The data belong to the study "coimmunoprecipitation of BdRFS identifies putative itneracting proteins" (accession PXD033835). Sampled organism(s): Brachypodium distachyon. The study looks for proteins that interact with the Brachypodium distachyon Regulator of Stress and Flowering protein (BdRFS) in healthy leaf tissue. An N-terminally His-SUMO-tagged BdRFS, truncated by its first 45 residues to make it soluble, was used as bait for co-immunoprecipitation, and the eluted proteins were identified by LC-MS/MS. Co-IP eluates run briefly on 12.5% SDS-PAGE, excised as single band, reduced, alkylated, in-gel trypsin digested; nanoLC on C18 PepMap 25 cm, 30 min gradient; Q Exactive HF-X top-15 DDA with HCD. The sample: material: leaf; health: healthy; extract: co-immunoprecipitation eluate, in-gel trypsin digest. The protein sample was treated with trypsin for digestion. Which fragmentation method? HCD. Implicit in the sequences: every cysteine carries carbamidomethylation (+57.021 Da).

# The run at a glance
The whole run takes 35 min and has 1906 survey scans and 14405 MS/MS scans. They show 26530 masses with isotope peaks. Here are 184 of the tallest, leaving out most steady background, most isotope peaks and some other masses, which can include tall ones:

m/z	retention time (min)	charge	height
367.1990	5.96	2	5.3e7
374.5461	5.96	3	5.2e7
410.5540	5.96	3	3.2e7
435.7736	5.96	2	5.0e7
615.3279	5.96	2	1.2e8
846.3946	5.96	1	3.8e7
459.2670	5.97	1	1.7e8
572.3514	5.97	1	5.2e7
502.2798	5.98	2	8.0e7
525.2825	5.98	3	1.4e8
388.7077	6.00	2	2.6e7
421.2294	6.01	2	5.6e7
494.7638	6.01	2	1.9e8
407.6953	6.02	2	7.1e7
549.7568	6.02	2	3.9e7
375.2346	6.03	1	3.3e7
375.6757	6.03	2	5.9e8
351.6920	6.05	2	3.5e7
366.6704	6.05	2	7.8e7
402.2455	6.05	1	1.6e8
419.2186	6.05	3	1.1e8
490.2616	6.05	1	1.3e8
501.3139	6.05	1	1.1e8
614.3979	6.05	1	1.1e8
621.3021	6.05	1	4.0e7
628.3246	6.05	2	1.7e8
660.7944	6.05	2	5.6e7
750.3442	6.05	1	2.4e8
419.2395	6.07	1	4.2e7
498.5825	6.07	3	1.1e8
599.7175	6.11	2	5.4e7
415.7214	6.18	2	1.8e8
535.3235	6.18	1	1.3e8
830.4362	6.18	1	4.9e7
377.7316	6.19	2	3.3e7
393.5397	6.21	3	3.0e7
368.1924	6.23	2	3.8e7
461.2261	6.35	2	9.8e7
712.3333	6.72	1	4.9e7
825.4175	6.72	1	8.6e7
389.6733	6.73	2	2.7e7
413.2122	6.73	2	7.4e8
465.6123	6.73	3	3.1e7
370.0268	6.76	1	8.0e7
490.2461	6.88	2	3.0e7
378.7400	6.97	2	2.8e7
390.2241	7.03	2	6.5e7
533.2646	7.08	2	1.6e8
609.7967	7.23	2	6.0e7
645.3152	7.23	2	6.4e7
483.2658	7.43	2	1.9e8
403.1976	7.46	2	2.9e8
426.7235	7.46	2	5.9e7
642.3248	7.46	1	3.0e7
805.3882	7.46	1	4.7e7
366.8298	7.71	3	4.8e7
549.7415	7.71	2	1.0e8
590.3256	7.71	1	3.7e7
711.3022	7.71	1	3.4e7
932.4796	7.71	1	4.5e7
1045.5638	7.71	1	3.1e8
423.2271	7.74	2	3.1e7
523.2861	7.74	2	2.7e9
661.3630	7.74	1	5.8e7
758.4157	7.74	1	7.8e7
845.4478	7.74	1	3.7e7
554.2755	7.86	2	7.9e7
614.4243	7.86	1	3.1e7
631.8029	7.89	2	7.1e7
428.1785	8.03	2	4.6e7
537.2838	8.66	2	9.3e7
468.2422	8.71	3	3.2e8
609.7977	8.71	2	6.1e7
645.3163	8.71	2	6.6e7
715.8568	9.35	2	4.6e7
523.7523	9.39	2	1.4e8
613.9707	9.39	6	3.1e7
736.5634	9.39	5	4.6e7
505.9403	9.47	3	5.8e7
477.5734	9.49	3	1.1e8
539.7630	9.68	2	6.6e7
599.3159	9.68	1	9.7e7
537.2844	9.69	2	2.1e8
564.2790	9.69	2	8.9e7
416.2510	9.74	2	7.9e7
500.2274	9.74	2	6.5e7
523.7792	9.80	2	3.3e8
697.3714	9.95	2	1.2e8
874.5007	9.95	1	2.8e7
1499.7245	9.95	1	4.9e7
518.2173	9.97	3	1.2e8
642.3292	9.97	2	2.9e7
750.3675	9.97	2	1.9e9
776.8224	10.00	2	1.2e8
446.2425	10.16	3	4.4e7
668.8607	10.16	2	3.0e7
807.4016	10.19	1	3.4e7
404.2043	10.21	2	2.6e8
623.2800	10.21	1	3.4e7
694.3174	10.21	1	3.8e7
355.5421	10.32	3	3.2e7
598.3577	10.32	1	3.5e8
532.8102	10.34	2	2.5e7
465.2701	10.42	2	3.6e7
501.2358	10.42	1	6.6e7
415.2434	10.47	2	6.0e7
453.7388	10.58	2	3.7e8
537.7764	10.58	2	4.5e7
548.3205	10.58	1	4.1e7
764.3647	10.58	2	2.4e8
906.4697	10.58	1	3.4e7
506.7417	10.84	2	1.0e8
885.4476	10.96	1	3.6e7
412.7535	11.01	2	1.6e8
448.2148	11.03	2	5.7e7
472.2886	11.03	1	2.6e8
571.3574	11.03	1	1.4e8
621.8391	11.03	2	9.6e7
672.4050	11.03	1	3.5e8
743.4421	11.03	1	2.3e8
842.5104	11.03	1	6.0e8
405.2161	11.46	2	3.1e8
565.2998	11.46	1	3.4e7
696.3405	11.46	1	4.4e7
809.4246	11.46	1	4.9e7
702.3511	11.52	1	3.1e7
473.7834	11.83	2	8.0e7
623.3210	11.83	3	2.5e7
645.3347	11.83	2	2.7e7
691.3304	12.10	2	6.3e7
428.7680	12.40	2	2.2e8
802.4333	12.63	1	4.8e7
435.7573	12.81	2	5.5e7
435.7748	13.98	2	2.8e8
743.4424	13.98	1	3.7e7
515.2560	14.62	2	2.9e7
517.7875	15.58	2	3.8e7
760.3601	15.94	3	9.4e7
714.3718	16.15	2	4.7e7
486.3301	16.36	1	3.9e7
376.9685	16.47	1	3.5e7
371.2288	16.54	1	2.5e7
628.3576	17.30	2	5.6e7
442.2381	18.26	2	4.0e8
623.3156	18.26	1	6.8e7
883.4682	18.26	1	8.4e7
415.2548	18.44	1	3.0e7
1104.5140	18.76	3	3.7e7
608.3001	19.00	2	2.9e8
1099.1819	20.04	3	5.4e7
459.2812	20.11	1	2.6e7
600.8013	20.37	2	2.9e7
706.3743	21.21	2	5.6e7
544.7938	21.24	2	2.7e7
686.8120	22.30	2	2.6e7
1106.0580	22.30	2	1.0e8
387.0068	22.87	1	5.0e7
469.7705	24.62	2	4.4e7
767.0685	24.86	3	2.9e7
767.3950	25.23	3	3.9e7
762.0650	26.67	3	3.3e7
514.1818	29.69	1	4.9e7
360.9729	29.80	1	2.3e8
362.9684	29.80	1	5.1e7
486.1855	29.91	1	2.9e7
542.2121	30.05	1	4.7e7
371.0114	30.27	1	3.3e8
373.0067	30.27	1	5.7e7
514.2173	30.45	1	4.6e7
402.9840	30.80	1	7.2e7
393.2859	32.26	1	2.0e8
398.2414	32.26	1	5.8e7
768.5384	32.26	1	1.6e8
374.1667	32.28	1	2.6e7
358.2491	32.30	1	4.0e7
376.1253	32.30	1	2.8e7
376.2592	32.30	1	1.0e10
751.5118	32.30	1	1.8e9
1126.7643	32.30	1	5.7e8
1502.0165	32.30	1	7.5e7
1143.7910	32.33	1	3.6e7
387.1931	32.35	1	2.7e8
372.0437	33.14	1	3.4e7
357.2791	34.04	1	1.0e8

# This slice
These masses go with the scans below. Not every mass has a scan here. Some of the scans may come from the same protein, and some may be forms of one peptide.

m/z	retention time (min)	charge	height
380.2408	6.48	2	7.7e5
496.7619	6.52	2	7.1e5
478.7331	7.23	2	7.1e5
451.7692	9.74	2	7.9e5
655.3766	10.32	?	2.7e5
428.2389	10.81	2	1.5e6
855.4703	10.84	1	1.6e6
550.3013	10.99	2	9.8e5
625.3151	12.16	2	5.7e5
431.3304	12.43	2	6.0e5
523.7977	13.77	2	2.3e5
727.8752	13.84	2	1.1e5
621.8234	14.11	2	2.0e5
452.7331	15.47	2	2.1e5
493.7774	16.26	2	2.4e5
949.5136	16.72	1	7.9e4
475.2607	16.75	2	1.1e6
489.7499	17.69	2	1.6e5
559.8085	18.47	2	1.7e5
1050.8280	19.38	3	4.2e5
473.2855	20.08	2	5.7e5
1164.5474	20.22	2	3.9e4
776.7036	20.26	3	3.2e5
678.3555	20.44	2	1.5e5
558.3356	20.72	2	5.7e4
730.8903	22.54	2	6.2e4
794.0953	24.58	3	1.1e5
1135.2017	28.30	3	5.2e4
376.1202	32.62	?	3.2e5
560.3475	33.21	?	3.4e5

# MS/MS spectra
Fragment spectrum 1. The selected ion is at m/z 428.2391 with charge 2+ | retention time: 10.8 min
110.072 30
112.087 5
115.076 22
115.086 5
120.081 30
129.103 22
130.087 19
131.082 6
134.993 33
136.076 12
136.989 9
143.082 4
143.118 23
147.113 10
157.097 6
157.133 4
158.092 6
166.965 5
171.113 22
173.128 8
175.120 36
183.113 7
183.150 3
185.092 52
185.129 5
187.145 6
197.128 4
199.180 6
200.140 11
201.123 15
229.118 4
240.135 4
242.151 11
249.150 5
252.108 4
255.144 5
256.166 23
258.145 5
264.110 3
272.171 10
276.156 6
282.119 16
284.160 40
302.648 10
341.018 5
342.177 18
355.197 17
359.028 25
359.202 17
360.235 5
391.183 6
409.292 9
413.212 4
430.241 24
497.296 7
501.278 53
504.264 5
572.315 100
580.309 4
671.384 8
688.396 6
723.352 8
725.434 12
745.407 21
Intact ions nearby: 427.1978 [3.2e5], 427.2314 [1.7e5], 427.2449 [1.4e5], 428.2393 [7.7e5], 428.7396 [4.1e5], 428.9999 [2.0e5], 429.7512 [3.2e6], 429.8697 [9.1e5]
Likeliest peptide: [Acetyl]-AAVAAAPSR
Est. probability: 98%
Lower-ranked matches: n/a
From: T-complex protein 1 subunit delta (LOC100840540, I1HZW0)
Interpreted peaks: 572.32 [y6+]; 501.28 [y5+]; 185.09 [b2+]; 284.16 [b3+]; 175.12 [y1+]; 430.24 [y4+]; 143.12 [int(AV-CO)]; 256.17 [a3+]; 171.11 [int(AV)]; 342.18 [y3-NH3+]; 355.20 [b4+]; 359.20 [y3+]; 242.15 [int(AVA)]; 671.38 [y7+]; 158.09 [y1-NH3+]; 157.10 [a2+]; 115.09 [int(AA-CO)]; 112.09 [R-NH3 immonium]; 240.14 [int(AAP)]; 413.21 [y4-NH3+]; 143.08 [int(AA)]

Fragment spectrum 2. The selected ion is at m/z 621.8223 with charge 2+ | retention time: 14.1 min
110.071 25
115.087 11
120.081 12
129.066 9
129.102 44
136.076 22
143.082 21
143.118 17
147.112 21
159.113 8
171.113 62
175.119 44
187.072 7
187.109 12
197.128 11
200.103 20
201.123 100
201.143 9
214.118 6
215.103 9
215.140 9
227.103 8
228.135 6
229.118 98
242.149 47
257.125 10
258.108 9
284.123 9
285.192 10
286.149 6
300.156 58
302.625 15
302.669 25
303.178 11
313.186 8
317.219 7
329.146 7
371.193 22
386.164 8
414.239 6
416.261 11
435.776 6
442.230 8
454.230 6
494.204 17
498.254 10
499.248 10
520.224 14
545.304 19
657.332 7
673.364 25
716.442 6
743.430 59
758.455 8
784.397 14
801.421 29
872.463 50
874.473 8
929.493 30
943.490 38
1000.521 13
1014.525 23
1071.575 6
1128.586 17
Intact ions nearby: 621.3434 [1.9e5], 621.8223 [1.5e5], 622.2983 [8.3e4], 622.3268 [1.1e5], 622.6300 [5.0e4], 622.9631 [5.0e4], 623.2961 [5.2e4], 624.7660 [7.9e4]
Likeliest peptide: DLAAAQQELQR
Est. probability: 90%
Lower-ranked matches: n/a
From: Protein FLX-like 2 (LOC100833897, I1HY74)
Interpreted peaks: 201.12 [a2+]; 229.12 [b2+]; 300.16 [b3+]; 872.46 [y7+]; 242.15 [int(LQ)]; 175.12 [y1+]; 943.49 [y8+]; 801.42 [y6+]; 673.36 [y5+]; 1014.53 [y9+]; 371.19 [b4+]; 143.08 [int(AA)]; 200.10 [int(AQ)]; 545.30 [y4+]; 784.40 [y6-NH3+]; 303.18 [y2+]; 416.26 [y3+]; 115.09 [int(AA-CO)]; 257.13 [int(QQ)]; 499.25 [int(QQEL)]; 258.11 [int(QE)]; 386.16 [int(QQE)]; 442.23 [b5+]; 214.12 [int(AAA)]; 286.15 [y2-NH3+]

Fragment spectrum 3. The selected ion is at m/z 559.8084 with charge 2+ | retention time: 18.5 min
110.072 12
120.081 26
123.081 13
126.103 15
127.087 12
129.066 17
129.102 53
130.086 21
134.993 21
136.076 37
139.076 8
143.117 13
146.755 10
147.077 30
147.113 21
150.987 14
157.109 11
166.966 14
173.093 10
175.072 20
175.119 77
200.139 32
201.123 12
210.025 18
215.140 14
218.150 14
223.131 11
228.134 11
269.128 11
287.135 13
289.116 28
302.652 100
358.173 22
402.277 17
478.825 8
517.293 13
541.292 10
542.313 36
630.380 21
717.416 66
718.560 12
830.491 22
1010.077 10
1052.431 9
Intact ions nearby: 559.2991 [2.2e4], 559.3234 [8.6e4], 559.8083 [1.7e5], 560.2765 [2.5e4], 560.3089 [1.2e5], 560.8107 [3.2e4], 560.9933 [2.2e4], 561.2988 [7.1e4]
Likeliest peptide: SSNLSLDALAK
Est. probability: 99%
Lower-ranked matches: n/a
From: Uncharacterized protein (LOC100834120, A0A2K2CUU2)
Interpreted peaks: 717.42 [y7+]; 129.10 [y1-H2O+]; 200.14 [y2-H2O+]; 147.08 [a2+]; 289.12 [b3+]; 830.49 [y8+]; 630.38 [y6+]; 130.09 [y1-NH3+]; 147.11 [y1+]; 175.07 [b2+]; 402.28 [y4+]; 218.15 [y2+]; 517.29 [y5+]; 201.12 [y2-NH3+]

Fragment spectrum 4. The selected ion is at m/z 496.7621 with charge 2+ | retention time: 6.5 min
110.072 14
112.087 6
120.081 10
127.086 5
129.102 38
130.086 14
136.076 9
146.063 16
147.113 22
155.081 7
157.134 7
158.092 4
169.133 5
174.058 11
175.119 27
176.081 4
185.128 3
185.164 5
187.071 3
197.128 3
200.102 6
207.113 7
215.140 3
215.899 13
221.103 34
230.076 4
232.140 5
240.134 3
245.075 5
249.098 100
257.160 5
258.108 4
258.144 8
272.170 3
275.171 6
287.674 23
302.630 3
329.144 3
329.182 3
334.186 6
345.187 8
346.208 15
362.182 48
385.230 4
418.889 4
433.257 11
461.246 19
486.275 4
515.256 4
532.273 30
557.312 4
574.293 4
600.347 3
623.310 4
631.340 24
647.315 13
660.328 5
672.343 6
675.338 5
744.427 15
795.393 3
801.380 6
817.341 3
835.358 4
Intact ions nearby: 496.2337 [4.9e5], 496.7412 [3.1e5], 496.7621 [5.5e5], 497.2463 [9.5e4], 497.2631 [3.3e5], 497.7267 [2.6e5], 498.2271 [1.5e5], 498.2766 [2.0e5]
Likeliest peptide: [Gln->pyro-Glu]-QHLVADAQK
Est. probability: 99%
Lower-ranked matches: n/a
From: Protein FLX-like 2 (LOC100833897, I1HY74)
Interpreted peaks: 249.10 [b2+]; 362.18 [b3+]; 129.10 [y1-H2O+]; 221.10 [a2+]; 532.27 [y5+]; 631.34 [y6+]; 147.11 [y1+]; 461.25 [b4+]; 346.21 [y3+]; 744.43 [y7+]; 110.07 [H immonium]; 130.09 [y1-NH3+]; 647.32 [b6+]; 433.26 [a4+]; 258.14 [y2-NH3+]; 334.19 [a3+]; 275.17 [y2+]; 200.10 [int(AQ)]; 257.16 [y2-H2O+]; 258.11 [int(ADA)]; 515.26 [b5-NH3+]; 187.07 [int(AD)]; 329.18 [y3-NH3+]

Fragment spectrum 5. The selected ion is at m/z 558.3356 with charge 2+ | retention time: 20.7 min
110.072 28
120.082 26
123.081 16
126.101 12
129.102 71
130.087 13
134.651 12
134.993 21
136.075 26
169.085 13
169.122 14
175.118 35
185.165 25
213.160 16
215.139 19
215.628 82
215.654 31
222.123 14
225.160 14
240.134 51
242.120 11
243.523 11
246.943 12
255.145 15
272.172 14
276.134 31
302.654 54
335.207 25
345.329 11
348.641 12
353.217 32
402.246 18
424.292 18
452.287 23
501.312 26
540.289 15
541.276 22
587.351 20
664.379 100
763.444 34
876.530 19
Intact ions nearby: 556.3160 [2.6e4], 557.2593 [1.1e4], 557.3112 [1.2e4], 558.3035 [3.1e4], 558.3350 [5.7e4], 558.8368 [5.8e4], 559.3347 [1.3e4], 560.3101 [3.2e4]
Likeliest peptide: [Gln->pyro-Glu]-QKLVYVLNR
Est. probability: 99%
Lower-ranked matches: n/a
From: DNA damage-binding protein 1 (LOC100843379, I1HX09)
Interpreted peaks: 664.38 [y5+]; 240.13 [b2+]; 175.12 [y1+]; 763.44 [y6+]; 353.22 [b3+]; 136.08 [Y immonium]; 501.31 [y4+]; 335.21 [b3-H2O+]; 452.29 [b4+]; 876.53 [y7+]; 424.29 [a4+]; 402.25 [y3+]; 222.12 [b2-H2O+]

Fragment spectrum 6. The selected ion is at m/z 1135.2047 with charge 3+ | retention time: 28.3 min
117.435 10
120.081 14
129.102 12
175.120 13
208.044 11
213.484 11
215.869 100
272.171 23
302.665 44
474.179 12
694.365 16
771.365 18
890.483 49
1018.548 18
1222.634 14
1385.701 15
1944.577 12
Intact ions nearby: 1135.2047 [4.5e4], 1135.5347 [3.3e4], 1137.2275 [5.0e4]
Likeliest peptide: DIGRDVDVESSSATLM[Oxidation]ETEEGFQPVFFQPR via the M+1 peak
Est. probability: 60%
Lower-ranked matches: n/a
From: DNA damage-binding protein 1 (LOC100843379, I1HX09), if the peptide is right
Interpreted peaks: 890.48 [y7+]; 272.17 [y2+]; 1018.55 [y8+]; 771.37 [b7+]; 694.37 [y5+]; 120.08 [F immonium]; 1222.63 [y10+]; 175.12 [y1+]

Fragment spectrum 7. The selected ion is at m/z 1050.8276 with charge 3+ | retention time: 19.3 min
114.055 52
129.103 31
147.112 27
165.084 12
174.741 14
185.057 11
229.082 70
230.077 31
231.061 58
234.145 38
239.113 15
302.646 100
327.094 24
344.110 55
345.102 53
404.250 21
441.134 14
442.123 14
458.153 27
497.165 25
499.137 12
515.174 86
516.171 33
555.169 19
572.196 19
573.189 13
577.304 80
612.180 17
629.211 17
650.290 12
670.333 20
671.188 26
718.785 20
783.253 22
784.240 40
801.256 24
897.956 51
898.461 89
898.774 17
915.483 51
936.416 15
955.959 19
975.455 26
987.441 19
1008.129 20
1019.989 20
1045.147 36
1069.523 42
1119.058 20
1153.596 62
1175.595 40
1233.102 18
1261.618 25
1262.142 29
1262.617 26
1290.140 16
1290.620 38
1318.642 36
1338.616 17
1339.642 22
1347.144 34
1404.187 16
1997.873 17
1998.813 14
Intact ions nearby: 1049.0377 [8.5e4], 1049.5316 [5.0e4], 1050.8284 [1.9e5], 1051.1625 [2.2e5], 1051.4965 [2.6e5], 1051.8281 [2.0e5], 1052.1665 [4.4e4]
Likeliest peptide: [Acetyl]-ADDNGGGGDLVVEDVRAEADTHPREEGLSK
Est. probability: 99%
Lower-ranked matches: n/a
From: Splicing factor U2af large subunit (C3SA99)
Interpreted peaks: 898.46 [y8-NH3+]; 515.17 [b5+]; 577.30 [y10++]; 229.08 [b2+]; 1153.60 [y10+]; 231.06 [int(DD)]; 344.11 [b3+]; 345.10 [int(DDN)]; 114.06 [b1+]; 897.96 [y16++]; 915.48 [y8+]; 1069.52 [y19++]; 784.24 [b9-NH3+]; 1175.60 [y21++]; 234.15 [y2+]; 1318.64 [y25++]; 1045.15 [prec-NH3+++]; 1347.14 [y26++]; 230.08 [int(DN)]; 129.10 [y1-H2O+]; 458.15 [b4+]; 147.11 [y1+]; 497.17 [b5-H2O+]; 1261.62 [y23++]; 801.26 [b9+]; 783.25 [b9-H2O+]; 1339.64 [y12+]; 404.25 [y4+]; 1119.06 [y20++]; 1019.99 [y18++]; 670.33 [y12++]; 555.17 [b6-NH3+]; 572.20 [b6+]; 1233.10 [y22++]; 629.21 [b7+]; 612.18 [b7-NH3+]; 1997.87 [b20+]; 1404.19 [y27++]; 1290.14 [y24++]; 239.11 [int(TH)]; 441.13 [b4-NH3+]

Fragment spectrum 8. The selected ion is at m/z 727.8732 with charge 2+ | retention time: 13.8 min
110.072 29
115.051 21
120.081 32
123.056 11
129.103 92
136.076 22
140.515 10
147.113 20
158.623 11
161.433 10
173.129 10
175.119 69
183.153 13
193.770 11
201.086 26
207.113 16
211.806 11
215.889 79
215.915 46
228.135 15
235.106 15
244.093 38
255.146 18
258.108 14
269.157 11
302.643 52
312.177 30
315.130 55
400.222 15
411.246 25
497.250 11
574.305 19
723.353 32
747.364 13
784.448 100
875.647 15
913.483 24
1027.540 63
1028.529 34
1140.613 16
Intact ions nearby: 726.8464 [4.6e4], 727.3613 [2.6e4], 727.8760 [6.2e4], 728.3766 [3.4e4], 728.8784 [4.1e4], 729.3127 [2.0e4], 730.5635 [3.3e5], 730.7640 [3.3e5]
Likeliest peptide: GGEALNEPLYVHR
Est. probability: 99%
Lower-ranked matches: n/a
From: FHA domain-containing protein (LOC100836499, I1INQ0)
Interpreted peaks: 784.45 [y6+]; 175.12 [y1+]; 1027.54 [y8+]; 315.13 [b4+]; 244.09 [b3+]; 312.18 [y2+]; 110.07 [H immonium]; 201.09 [int(EA)]; 411.25 [y3+]; 913.48 [y7+]; 136.08 [Y immonium]; 115.05 [b2+]; 574.31 [y4+]; 1140.61 [y9+]; 228.14 [int(LN)]; 258.11 [int(GEA)]

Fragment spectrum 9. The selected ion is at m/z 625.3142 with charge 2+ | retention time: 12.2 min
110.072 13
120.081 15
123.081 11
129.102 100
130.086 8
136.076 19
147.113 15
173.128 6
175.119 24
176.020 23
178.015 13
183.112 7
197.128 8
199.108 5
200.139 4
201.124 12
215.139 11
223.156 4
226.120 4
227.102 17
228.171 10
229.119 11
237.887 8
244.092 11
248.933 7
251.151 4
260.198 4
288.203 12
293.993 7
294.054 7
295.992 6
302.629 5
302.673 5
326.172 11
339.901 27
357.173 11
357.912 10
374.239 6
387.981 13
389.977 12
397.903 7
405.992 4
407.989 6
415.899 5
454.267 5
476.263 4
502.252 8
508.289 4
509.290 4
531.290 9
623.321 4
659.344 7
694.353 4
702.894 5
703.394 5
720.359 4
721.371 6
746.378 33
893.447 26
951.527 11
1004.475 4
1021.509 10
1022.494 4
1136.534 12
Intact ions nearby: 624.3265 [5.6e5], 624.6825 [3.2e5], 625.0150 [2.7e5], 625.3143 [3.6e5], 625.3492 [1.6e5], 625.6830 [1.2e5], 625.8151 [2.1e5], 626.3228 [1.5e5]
Likeliest peptide: IDQFSQNEIR
Est. probability: 99%
Lower-ranked matches: n/a
From: Ubiquitin carboxyl-terminal hydrolase (LOC100821010, I1HXY5)
Interpreted peaks: 746.38 [y6+]; 893.45 [y7+]; 175.12 [y1+]; 120.08 [F immonium]; 1136.53 [y9+]; 288.20 [y2+]; 201.12 [a2+]; 357.17 [b3+]; 229.12 [b2+]; 1021.51 [y8+]; 531.29 [y4+]; 502.25 [y8-H2O++]; 659.34 [y5+]; 1004.48 [y8-NH3+]

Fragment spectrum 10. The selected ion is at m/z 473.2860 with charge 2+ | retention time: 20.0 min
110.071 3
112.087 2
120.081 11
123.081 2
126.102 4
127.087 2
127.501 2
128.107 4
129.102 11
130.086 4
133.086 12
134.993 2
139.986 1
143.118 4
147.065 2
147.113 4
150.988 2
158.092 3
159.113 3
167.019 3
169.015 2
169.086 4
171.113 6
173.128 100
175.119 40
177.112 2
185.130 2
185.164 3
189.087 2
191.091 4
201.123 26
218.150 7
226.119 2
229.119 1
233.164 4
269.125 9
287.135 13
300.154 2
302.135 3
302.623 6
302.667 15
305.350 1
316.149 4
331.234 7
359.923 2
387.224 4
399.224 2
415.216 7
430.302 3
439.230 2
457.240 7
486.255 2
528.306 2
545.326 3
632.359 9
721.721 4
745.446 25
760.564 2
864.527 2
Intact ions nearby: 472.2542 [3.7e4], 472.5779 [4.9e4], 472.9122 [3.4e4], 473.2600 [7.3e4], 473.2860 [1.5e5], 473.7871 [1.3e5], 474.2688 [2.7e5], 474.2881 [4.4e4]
Likeliest peptide: TVLSDVLAK
Est. probability: 99%
Lower-ranked matches: n/a
From: Oxygen-evolving enhancer protein 3, chloroplastic (BRADI_1g25430v3, A0A2K2DL07)
Interpreted peaks: 173.13 [a2+]; 201.12 [b2+]; 745.45 [y7+]; 129.10 [y1-H2O+]; 632.36 [y6+]; 415.22 [int(VLSD)]; 218.15 [y2+]; 331.23 [y3+]; 130.09 [y1-NH3+]; 147.11 [y1+]; 316.15 [int(LSD)]; 545.33 [y5+]; 430.30 [y4+]; 302.14 [int(SDV)]; 528.31 [y5-NH3+]; 185.13 [int(LA)]; 399.22 [int(DVLA)]

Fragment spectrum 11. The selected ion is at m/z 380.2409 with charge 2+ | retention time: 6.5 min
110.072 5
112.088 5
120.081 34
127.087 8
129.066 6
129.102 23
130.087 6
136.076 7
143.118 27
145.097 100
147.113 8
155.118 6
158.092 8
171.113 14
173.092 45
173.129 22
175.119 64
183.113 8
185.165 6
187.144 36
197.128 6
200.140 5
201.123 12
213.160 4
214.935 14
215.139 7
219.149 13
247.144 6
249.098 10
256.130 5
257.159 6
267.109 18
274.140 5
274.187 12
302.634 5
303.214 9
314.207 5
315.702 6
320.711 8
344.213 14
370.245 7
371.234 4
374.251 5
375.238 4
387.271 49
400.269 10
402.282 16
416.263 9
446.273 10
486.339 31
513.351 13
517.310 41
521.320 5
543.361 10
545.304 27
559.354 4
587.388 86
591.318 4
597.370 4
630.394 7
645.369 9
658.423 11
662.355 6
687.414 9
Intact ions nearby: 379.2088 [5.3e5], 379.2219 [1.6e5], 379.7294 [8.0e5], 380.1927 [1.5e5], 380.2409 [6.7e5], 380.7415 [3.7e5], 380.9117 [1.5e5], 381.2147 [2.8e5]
Likeliest peptide: TATVLVR
Est. probability: 99%
Lower-ranked matches: n/a
From: T-complex protein 1 subunit delta (LOC100840540, I1HZW0)
Interpreted peaks: 145.10 [a2+]; 587.39 [y5+]; 175.12 [y1+]; 387.27 [y3+]; 173.09 [b2+]; 486.34 [y4+]; 173.13 [int(TV-CO)]; 274.19 [y2+]; 201.12 [int(TV)]; 658.42 [y6+]; 158.09 [y1-NH3+]; 183.11 [int(TV-H2O)]; 320.71 [y6-H2O++]; 370.25 [y3-NH3+]; 185.17 [int(VL-CO)]; 257.16 [y2-NH3+]; 256.13 [b3-H2O+]; 314.21 [int(TVL)]; 112.09 [R-NH3 immonium]; 274.14 [b3+]; 213.16 [int(VL)]; 371.23 [prec-H2O++]

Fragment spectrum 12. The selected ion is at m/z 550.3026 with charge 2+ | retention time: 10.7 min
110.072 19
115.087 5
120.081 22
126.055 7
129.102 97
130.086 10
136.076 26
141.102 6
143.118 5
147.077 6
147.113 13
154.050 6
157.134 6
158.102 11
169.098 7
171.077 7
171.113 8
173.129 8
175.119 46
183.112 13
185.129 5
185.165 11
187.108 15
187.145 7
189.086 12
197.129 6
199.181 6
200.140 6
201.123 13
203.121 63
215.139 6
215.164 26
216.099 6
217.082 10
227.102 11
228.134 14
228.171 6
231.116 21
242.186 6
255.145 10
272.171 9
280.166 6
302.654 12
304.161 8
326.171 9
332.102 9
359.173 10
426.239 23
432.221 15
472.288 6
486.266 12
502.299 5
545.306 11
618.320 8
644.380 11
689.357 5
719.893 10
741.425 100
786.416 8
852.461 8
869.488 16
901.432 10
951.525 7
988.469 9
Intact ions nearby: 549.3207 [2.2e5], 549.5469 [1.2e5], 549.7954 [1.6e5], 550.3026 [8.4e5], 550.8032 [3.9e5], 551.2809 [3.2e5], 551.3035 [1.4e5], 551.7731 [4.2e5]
Likeliest peptide: MVQPVIQER
Est. probability: 99%
Lower-ranked matches: n/a
From: Ubiquitin carboxyl-terminal hydrolase (LOC100821010, I1HXY5)
Interpreted peaks: 741.43 [y6+]; 203.12 [a2+]; 175.12 [y1+]; 426.24 [y7-H2O++]; 231.12 [b2+]; 869.49 [y7+]; 432.22 [y3+]; 545.31 [y4+]; 644.38 [y5+]; 359.17 [b3+]; 852.46 [y7-NH3+]; 304.16 [y2+]; 951.53 [y8-NH3+]

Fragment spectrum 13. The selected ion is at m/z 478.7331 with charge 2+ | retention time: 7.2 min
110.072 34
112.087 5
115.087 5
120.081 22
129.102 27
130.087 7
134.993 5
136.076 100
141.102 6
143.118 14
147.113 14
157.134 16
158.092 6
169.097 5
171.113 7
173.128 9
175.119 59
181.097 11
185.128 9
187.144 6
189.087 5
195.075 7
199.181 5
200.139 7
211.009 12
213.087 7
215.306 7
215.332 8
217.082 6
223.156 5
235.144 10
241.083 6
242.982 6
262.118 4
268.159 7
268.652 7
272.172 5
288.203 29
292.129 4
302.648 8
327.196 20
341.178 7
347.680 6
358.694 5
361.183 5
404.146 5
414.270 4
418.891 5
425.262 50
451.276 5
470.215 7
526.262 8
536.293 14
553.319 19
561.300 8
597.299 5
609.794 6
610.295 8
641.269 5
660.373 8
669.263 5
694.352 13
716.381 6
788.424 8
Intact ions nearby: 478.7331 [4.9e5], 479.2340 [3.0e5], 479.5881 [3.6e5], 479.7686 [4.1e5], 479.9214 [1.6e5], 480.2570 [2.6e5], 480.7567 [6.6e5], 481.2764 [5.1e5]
Likeliest peptide: [Gln->pyro-Glu]-QEYQHLR
Est. probability: 98%
Lower-ranked matches: n/a
From: Protein FLX-like 2 (LOC100833897, I1HY74)
Interpreted peaks: 136.08 [Y immonium]; 175.12 [y1+]; 425.26 [y3+]; 110.07 [H immonium]; 288.20 [y2+]; 553.32 [y4+]; 536.29 [y4-NH3+]; 470.22 [prec-NH3++]; 268.65 [y4-NH3++]; 213.09 [a2+]; 716.38 [y5+]; 158.09 [y1-NH3+]; 241.08 [b2+]; 358.69 [y5++]; 404.15 [b3+]; 112.09 [R-NH3 immonium]; 669.26 [b5+]; 641.27 [a5+]; 292.13 [int(YQ)]

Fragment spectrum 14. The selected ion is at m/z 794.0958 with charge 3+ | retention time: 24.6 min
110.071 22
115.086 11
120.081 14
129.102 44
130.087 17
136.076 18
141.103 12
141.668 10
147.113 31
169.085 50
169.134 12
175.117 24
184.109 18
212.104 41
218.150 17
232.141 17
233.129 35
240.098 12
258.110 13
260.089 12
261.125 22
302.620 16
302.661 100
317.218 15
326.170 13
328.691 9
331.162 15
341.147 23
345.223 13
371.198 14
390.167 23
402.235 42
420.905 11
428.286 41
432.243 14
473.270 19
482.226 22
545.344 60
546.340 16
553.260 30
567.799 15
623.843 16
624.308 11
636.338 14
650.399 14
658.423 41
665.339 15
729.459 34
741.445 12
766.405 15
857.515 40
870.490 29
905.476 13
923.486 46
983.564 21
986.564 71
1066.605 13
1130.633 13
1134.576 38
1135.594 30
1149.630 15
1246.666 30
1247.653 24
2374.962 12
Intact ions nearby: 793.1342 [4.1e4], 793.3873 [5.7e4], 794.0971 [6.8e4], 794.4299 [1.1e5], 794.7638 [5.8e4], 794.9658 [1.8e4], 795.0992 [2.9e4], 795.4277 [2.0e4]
Likeliest peptide: KSLHAIN[Deamidated]GTPNPYEQAISIIGR
Est. probability: 90%
Lower-ranked matches: n/a
From: RING-type domain-containing protein (LOC100821907, I1HVE9)
Interpreted peaks: 986.56 [y9+]; 545.34 [y5+]; 923.49 [b9+]; 658.42 [y6+]; 857.52 [y8+]; 1134.58 [b11+]; 729.46 [y7+]; 1246.67 [y11+]; 175.12 [y1+]; 390.17 [int(PYE)]; 110.07 [H immonium]; 136.08 [Y immonium]; 232.14 [y2+]; 623.84 [y11++]; 567.80 [b11++]; 1149.63 [y10+]; 650.40 [b6+]; 345.22 [y3+]; 905.48 [b9-H2O+]

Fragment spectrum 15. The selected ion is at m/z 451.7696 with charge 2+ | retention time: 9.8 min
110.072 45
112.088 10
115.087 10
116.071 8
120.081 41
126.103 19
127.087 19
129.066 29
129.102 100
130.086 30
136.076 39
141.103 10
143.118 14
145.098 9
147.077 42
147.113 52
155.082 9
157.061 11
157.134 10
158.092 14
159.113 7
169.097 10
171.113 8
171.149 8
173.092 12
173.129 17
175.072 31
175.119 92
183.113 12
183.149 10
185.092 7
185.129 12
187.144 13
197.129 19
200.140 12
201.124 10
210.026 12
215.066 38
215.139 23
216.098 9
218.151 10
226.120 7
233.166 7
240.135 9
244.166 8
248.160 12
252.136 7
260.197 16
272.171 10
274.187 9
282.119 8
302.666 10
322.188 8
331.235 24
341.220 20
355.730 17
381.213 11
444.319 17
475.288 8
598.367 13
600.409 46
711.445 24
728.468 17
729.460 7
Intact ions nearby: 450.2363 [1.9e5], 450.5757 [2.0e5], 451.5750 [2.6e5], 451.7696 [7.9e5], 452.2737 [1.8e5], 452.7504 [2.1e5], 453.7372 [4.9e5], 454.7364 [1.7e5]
Likeliest peptide: SSQGVLALK
Est. probability: 99%
Lower-ranked matches: n/a
From: Eukaryotic translation initiation factor 3 subunit H (LOC100826610, I1IWX1)
Interpreted peaks: 129.10 [y1-H2O+]; 147.11 [y1+]; 600.41 [y6+]; 147.08 [a2+]; 175.07 [b2+]; 130.09 [y1-NH3+]; 711.45 [y7-NH3+]; 331.24 [y3+]; 341.22 [int(GVLA)]; 728.47 [y7+]; 444.32 [y4+]; 260.20 [y2+]; 157.06 [b2-H2O+]

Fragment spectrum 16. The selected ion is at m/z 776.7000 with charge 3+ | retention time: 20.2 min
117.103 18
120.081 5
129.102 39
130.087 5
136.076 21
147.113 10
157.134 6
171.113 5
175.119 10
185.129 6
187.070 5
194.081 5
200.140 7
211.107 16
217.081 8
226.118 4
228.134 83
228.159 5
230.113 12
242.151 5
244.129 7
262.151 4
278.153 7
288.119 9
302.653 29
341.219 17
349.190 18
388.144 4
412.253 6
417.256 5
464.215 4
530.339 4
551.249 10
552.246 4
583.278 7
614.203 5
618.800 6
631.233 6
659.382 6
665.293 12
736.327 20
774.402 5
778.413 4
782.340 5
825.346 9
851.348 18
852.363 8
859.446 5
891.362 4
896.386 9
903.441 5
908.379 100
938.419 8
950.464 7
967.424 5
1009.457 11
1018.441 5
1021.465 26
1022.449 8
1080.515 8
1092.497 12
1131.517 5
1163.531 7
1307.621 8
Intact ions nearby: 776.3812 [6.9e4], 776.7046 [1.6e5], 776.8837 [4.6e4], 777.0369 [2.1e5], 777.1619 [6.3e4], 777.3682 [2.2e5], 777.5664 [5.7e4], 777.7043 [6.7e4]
Likeliest peptide: VQLADKYMSEAALGDANSDAMK
Est. probability: 99%
Lower-ranked matches: n/a
From: Ribulose bisphosphate carboxylase/oxygenase activase, chloroplastic (LOC100836073, I1IJ15)
Interpreted peaks: 908.38 [y9+]; 228.13 [b2+]; 129.10 [y1-H2O+]; 1021.47 [y10+]; 136.08 [Y immonium]; 736.33 [y7+]; 851.35 [y8+]; 349.19 [y3+]; 341.22 [b3+]; 211.11 [b2-NH3+]; 665.29 [y6+]; 1092.50 [y11+]; 551.25 [y5+]; 147.11 [y1+]; 288.12 [int(SEA)]; 217.08 [int(SE)]; 1307.62 [b12+]; 244.13 [int(DK)]; 200.14 [a2+]; 278.15 [y2+]; 1163.53 [y12+]; 583.28 [b10++]; 157.13 [int(LA-CO)]; 618.80 [b11++]; 412.25 [b4+]; 185.13 [int(LA)]; 130.09 [y1-NH3+]; 171.11 [int(LG)]; 187.07 [int(AD)]; 242.15 [int(QL)]; 464.22 [y4+]; 891.36 [y9-NH3+]; 388.14 [int(DANS)]

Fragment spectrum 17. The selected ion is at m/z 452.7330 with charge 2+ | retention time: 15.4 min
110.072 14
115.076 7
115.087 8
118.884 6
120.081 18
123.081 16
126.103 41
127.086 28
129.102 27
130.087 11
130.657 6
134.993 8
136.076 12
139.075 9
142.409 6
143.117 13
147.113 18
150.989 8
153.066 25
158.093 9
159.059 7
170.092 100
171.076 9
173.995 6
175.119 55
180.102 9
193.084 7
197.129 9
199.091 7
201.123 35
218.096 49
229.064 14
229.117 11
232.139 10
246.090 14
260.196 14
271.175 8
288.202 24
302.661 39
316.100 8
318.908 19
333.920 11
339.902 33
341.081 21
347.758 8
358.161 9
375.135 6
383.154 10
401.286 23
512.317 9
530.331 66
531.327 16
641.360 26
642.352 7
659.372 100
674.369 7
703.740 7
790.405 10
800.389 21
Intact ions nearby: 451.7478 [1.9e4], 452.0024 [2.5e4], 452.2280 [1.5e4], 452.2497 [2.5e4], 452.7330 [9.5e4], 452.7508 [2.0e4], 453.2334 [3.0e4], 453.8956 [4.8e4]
Likeliest peptide: NMELEIR
Est. probability: 95%
Lower-ranked matches: n/a
From: Uncharacterized protein (LOC100825760, I1IK63)
Interpreted peaks: 659.37 [y5+]; 530.33 [y4+]; 175.12 [y1+]; 218.10 [a2+]; 641.36 [y5-H2O+]; 288.20 [y2+]; 246.09 [b2+]; 229.06 [b2-NH3+]; 790.41 [y6+]; 512.32 [y4-H2O+]; 158.09 [y1-NH3+]; 271.18 [y2-NH3+]; 642.35 [y5-NH3+]; 375.14 [b3+]

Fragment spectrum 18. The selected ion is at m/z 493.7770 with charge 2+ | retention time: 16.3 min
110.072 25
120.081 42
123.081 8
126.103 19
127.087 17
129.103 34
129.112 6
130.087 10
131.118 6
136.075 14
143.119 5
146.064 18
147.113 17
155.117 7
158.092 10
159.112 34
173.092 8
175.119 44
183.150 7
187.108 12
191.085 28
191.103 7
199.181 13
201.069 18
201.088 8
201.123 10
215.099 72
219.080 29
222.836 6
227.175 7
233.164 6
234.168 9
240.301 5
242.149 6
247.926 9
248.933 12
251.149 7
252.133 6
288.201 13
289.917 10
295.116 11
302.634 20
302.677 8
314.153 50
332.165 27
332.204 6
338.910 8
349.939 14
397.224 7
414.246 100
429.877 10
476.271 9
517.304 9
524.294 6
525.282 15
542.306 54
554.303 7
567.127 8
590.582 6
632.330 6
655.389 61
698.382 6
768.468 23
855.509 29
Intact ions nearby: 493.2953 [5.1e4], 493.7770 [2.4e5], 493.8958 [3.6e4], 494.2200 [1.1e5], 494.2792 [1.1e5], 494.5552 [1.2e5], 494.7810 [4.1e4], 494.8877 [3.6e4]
Likeliest peptide: MSLLQPAAR
Est. probability: 99%
Lower-ranked matches: n/a
From: T-complex protein 1 subunit delta (LOC100840540, I1HZW0)
Interpreted peaks: 414.25 [y4+]; 655.39 [y6+]; 542.31 [y5+]; 314.15 [b3-H2O+]; 175.12 [y1+]; 219.08 [b2+]; 855.51 [y8+]; 191.09 [a2+]; 332.17 [b3+]; 768.47 [y7+]; 201.07 [b2-H2O+]; 525.28 [y5-NH3+]; 199.18 [int(LL-CO)]; 158.09 [y1-NH3+]; 201.12 [int(SL)]; 397.22 [y4-NH3+]; 227.18 [int(LL)]; 242.15 [int(LQ)]

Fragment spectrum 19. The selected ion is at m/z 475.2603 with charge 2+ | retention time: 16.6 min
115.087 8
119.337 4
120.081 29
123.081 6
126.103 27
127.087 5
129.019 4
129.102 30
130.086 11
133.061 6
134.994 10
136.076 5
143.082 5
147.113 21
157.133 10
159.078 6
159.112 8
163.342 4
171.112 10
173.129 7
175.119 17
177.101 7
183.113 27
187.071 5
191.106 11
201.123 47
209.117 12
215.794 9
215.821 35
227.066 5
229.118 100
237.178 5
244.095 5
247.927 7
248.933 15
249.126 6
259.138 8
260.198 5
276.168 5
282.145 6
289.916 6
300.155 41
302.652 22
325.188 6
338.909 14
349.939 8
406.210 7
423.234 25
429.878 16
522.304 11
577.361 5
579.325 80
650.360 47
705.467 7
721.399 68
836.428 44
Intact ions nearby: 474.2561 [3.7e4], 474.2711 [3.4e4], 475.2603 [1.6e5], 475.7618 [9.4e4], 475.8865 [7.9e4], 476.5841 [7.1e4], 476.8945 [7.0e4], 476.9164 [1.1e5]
Likeliest peptide: LDAAGVFTR
Est. probability: 99%
Lower-ranked matches: n/a
From: Embryo-specific protein 3 (LOC104582503, I1HCG8)
Interpreted peaks: 229.12 [b2+]; 579.33 [y5+]; 721.40 [y7+]; 201.12 [a2+]; 650.36 [y6+]; 836.43 [y8+]; 300.16 [b3+]; 120.08 [F immonium]; 423.23 [y3+]; 175.12 [y1+]; 522.30 [y4+]; 115.09 [int(AA-CO)]; 259.14 [y2-NH3+]; 406.21 [y3-NH3+]; 159.08 [int(DA-CO)]; 282.15 [b3-H2O+]; 249.13 [int(FT)]; 276.17 [y2+]; 187.07 [int(DA)]; 143.08 [int(AA)]

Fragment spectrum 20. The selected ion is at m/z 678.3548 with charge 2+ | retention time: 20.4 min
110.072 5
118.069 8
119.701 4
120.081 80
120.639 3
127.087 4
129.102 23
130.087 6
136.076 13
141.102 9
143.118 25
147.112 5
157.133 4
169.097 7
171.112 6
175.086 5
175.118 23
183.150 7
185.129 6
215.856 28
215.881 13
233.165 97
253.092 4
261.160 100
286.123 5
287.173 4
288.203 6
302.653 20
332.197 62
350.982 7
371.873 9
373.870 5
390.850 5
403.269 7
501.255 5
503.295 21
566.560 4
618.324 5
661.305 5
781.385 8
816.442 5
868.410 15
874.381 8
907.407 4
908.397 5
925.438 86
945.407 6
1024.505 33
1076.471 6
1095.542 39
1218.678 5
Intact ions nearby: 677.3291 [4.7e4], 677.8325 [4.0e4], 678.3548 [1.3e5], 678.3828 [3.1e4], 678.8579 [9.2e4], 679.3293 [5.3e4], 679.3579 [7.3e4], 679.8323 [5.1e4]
Likeliest peptide: FLAVGSYDNTIR
Est. probability: 99%
Lower-ranked matches: n/a
From: DNA damage-binding protein 1 (LOC100843379, I1HX09)
Interpreted peaks: 261.16 [b2+]; 233.17 [a2+]; 925.44 [y8+]; 120.08 [F immonium]; 332.20 [b3+]; 1095.54 [y10+]; 1024.51 [y9+]; 143.12 [int(AV-CO)]; 175.12 [y1+]; 503.30 [y4+]; 868.41 [y7+]; 136.08 [Y immonium]; 781.39 [y6+]; 288.20 [y2+]; 185.13 [int(LA)]; 171.11 [int(AV)]; 618.32 [y5+]; 157.13 [int(LA-CO)]

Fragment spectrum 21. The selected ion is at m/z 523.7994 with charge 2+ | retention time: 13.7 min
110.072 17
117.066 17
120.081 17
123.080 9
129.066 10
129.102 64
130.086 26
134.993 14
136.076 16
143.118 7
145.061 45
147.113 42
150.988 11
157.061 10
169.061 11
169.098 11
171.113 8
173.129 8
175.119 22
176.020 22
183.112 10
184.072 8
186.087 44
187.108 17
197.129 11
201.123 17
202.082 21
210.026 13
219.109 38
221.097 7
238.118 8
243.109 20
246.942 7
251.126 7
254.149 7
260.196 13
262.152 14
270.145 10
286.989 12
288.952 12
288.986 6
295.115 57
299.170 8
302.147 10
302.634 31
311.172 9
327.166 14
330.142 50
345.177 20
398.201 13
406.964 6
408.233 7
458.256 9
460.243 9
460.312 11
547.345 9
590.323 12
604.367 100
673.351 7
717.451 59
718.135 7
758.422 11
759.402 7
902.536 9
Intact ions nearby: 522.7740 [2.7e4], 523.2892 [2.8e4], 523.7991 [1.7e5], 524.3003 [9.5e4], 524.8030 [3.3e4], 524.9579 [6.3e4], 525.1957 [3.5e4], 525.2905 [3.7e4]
Likeliest peptide: SGGQLGSSLIK
Est. probability: 99%
Lower-ranked matches: n/a
From: Diacylglycerol kinase (LOC100845818, I1I138)
Interpreted peaks: 604.37 [y6+]; 129.10 [y1-H2O+]; 717.45 [y7+]; 330.14 [b4+]; 145.06 [b2+]; 147.11 [y1+]; 130.09 [y1-NH3+]; 202.08 [b3+]; 243.11 [int(GGQ)]; 345.18 [int(LGSS)]; 117.07 [a2+]; 260.20 [y2+]; 460.31 [y4+]; 302.15 [a4+]; 547.35 [y5+]; 902.54 [y9+]; 184.07 [b3-H2O+]; 299.17 [int(GQL)]

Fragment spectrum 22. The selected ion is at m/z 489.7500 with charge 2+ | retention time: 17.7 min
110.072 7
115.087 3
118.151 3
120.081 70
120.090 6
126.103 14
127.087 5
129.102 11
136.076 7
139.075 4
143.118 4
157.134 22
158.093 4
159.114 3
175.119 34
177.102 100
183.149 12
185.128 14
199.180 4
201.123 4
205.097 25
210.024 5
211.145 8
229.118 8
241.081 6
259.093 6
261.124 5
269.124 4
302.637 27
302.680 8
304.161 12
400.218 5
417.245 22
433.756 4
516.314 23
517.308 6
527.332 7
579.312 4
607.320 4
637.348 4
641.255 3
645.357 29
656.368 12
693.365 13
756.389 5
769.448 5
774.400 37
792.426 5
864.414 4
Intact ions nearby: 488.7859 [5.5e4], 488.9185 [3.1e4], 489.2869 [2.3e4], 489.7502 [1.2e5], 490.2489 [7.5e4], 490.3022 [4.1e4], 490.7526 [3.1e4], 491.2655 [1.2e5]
Likeliest peptide: GFEEVLER
Est. probability: 99%
Lower-ranked matches: n/a
From: RING-type domain-containing protein (LOC100821907, I1HVE9)
Interpreted peaks: 177.10 [a2+]; 120.08 [F immonium]; 774.40 [y6+]; 175.12 [y1+]; 645.36 [y5+]; 205.10 [b2+]; 516.31 [y4+]; 417.25 [y3+]; 304.16 [y2+]; 229.12 [int(EV)]; 259.09 [int(EE)]; 241.08 [int(EE-H2O)]; 400.22 [y3-NH3+]; 756.39 [y6-H2O+]; 201.12 [int(EV-CO)]; 158.09 [y1-NH3+]

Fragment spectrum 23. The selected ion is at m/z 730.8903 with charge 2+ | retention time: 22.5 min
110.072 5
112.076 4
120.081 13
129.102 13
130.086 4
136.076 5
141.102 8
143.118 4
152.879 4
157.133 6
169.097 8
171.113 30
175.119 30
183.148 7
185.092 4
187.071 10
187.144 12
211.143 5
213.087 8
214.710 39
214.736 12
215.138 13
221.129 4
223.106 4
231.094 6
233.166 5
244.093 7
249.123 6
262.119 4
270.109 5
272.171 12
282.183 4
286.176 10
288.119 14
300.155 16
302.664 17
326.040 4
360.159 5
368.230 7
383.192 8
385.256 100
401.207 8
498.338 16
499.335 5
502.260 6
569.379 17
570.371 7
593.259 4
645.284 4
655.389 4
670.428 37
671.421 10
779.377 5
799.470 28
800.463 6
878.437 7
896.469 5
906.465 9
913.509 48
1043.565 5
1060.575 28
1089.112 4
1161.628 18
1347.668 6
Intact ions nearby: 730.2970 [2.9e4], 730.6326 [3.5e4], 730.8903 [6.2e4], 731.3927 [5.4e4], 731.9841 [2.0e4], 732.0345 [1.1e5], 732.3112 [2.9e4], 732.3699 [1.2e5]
Likeliest peptide: LGETFNETAIPLR
Est. probability: 99%
Lower-ranked matches: n/a
From: DNA damage-binding protein 1 (LOC100843379, I1HX09)
Interpreted peaks: 385.26 [y3+]; 913.51 [y8+]; 670.43 [y6+]; 171.11 [b2+]; 175.12 [y1+]; 1060.58 [y9+]; 799.47 [y7+]; 1161.63 [y10+]; 569.38 [y5+]; 300.16 [b3+]; 498.34 [y4+]; 288.12 [int(GET)]; 120.08 [F immonium]; 187.07 [int(GE)]; 286.18 [int(TAI)]; 401.21 [b4+]; 383.19 [b4-H2O+]; 244.09 [int(NE)]; 368.23 [y3-NH3+]; 183.15 [int(IP-CO)]; 249.12 [int(TF)]; 1347.67 [y12+]; 270.11 [int(GET-H2O)]; 1043.57 [y9-NH3+]; 896.47 [y8-NH3+]; 211.14 [int(IP)]; 221.13 [int(TF-CO)]; 262.12 [int(FN)]; 282.18 [int(AIP)]; 645.28 [b6-NH3+]; 143.12 [a2+]

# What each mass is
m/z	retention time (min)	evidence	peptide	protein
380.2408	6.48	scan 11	TATVLVR	T-complex protein 1 subunit delta (I1HZW0)
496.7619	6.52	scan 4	[Gln->pyro-Glu]-QHLVADAQK	Protein FLX-like 2 (I1HY74)
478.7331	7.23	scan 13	[Gln->pyro-Glu]-QEYQHLR	Protein FLX-like 2 (I1HY74)
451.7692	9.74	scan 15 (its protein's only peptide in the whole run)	SSQGVLALK	Eukaryotic translation initiation factor 3 subunit H (I1IWX1) (rests on one peptide)
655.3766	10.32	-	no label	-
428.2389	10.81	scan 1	[Acetyl]-AAVAAAPSR	T-complex protein 1 subunit delta (I1HZW0)
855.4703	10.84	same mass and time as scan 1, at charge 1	[Acetyl]-AAVAAAPSR	T-complex protein 1 subunit delta (I1HZW0)
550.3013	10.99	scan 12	MVQPVIQER	Ubiquitin carboxyl-terminal hydrolase (I1HXY5)
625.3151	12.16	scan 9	IDQFSQNEIR	Ubiquitin carboxyl-terminal hydrolase (I1HXY5)
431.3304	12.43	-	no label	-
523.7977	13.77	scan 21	SGGQLGSSLIK	Diacylglycerol kinase (I1I138)
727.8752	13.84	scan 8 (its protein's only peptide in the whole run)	GGEALNEPLYVHR	FHA domain-containing protein (I1INQ0) (rests on one peptide)
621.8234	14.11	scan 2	DLAAAQQELQR	Protein FLX-like 2 (I1HY74)
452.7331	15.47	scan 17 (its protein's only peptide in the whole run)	NMELEIR	Uncharacterized protein (I1IK63) (rests on one peptide)
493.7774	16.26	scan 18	MSLLQPAAR	T-complex protein 1 subunit delta (I1HZW0)
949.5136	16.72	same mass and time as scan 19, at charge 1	LDAAGVFTR	Embryo-specific protein 3 (I1HCG8)
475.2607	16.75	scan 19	LDAAGVFTR	Embryo-specific protein 3 (I1HCG8)
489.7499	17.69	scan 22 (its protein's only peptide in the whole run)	GFEEVLER	RING-type domain-containing protein (I1HVE9) (rests on one peptide)
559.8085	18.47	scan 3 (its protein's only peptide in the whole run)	SSNLSLDALAK	Uncharacterized protein (A0A2K2CUU2) (rests on one peptide)
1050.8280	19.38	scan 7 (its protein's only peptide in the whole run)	[Acetyl]-ADDNGGGGDLVVEDVRAEADTHPREEGLSK	Splicing factor U2af large subunit (C3SA99) (rests on one peptide)
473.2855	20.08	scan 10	TVLSDVLAK	Oxygen-evolving enhancer protein 3, chloroplastic (A0A2K2DL07)
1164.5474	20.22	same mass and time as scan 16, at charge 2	VQLADKYMSEAALGDANSDAMK	Ribulose bisphosphate carboxylase/oxygenase activase, chloroplastic (I1IJ15)
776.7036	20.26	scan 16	VQLADKYMSEAALGDANSDAMK	Ribulose bisphosphate carboxylase/oxygenase activase, chloroplastic (I1IJ15)
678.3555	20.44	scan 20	FLAVGSYDNTIR	DNA damage-binding protein 1 (I1HX09)
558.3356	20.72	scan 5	[Gln->pyro-Glu]-QKLVYVLNR	DNA damage-binding protein 1 (I1HX09)
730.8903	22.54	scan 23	LGETFNETAIPLR	DNA damage-binding protein 1 (I1HX09)
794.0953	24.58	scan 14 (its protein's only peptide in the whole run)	KSLHAIN[Deamidated]GTPNPYEQAISIIGR	RING-type domain-containing protein (I1HVE9) (rests on one peptide)
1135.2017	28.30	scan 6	DIGRDVDVESSSATLM[Oxidation]ETEEGFQPVFFQPR via the M+1 peak (uncertain)	DNA damage-binding protein 1 (I1HX09), if the peptide is right
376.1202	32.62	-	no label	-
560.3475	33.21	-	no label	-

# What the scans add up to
- Scans 1, 11 and 18: 3 peptides of T-complex protein 1 subunit delta (LOC100840540, I1HZW0). These scans cover residues 2-10, 72-80 and 377-383 of its 531 residues.
- Scans 2, 4 and 13: 3 peptides of Protein FLX-like 2 (LOC100833897, I1HY74). These scans cover residues 89-99, 154-162 and 189-195 of its 487 residues.
- Scans 5, 20 and 23: 3 peptides of DNA damage-binding protein 1 (LOC100843379, I1HX09). These scans cover residues 148-156, 612-623 and 776-788 of its 1228 residues. Scan 6 may belong here too.
- Scans 9 and 12: 2 peptides of Ubiquitin carboxyl-terminal hydrolase (LOC100821010, I1HXY5). These scans cover residues 194-212 of its 327 residues.
- Scans 14 and 22: 2 peptides of RING-type domain-containing protein (LOC100821907, I1HVE9). These scans cover residues 81-102 and 140-147 of its 388 residues.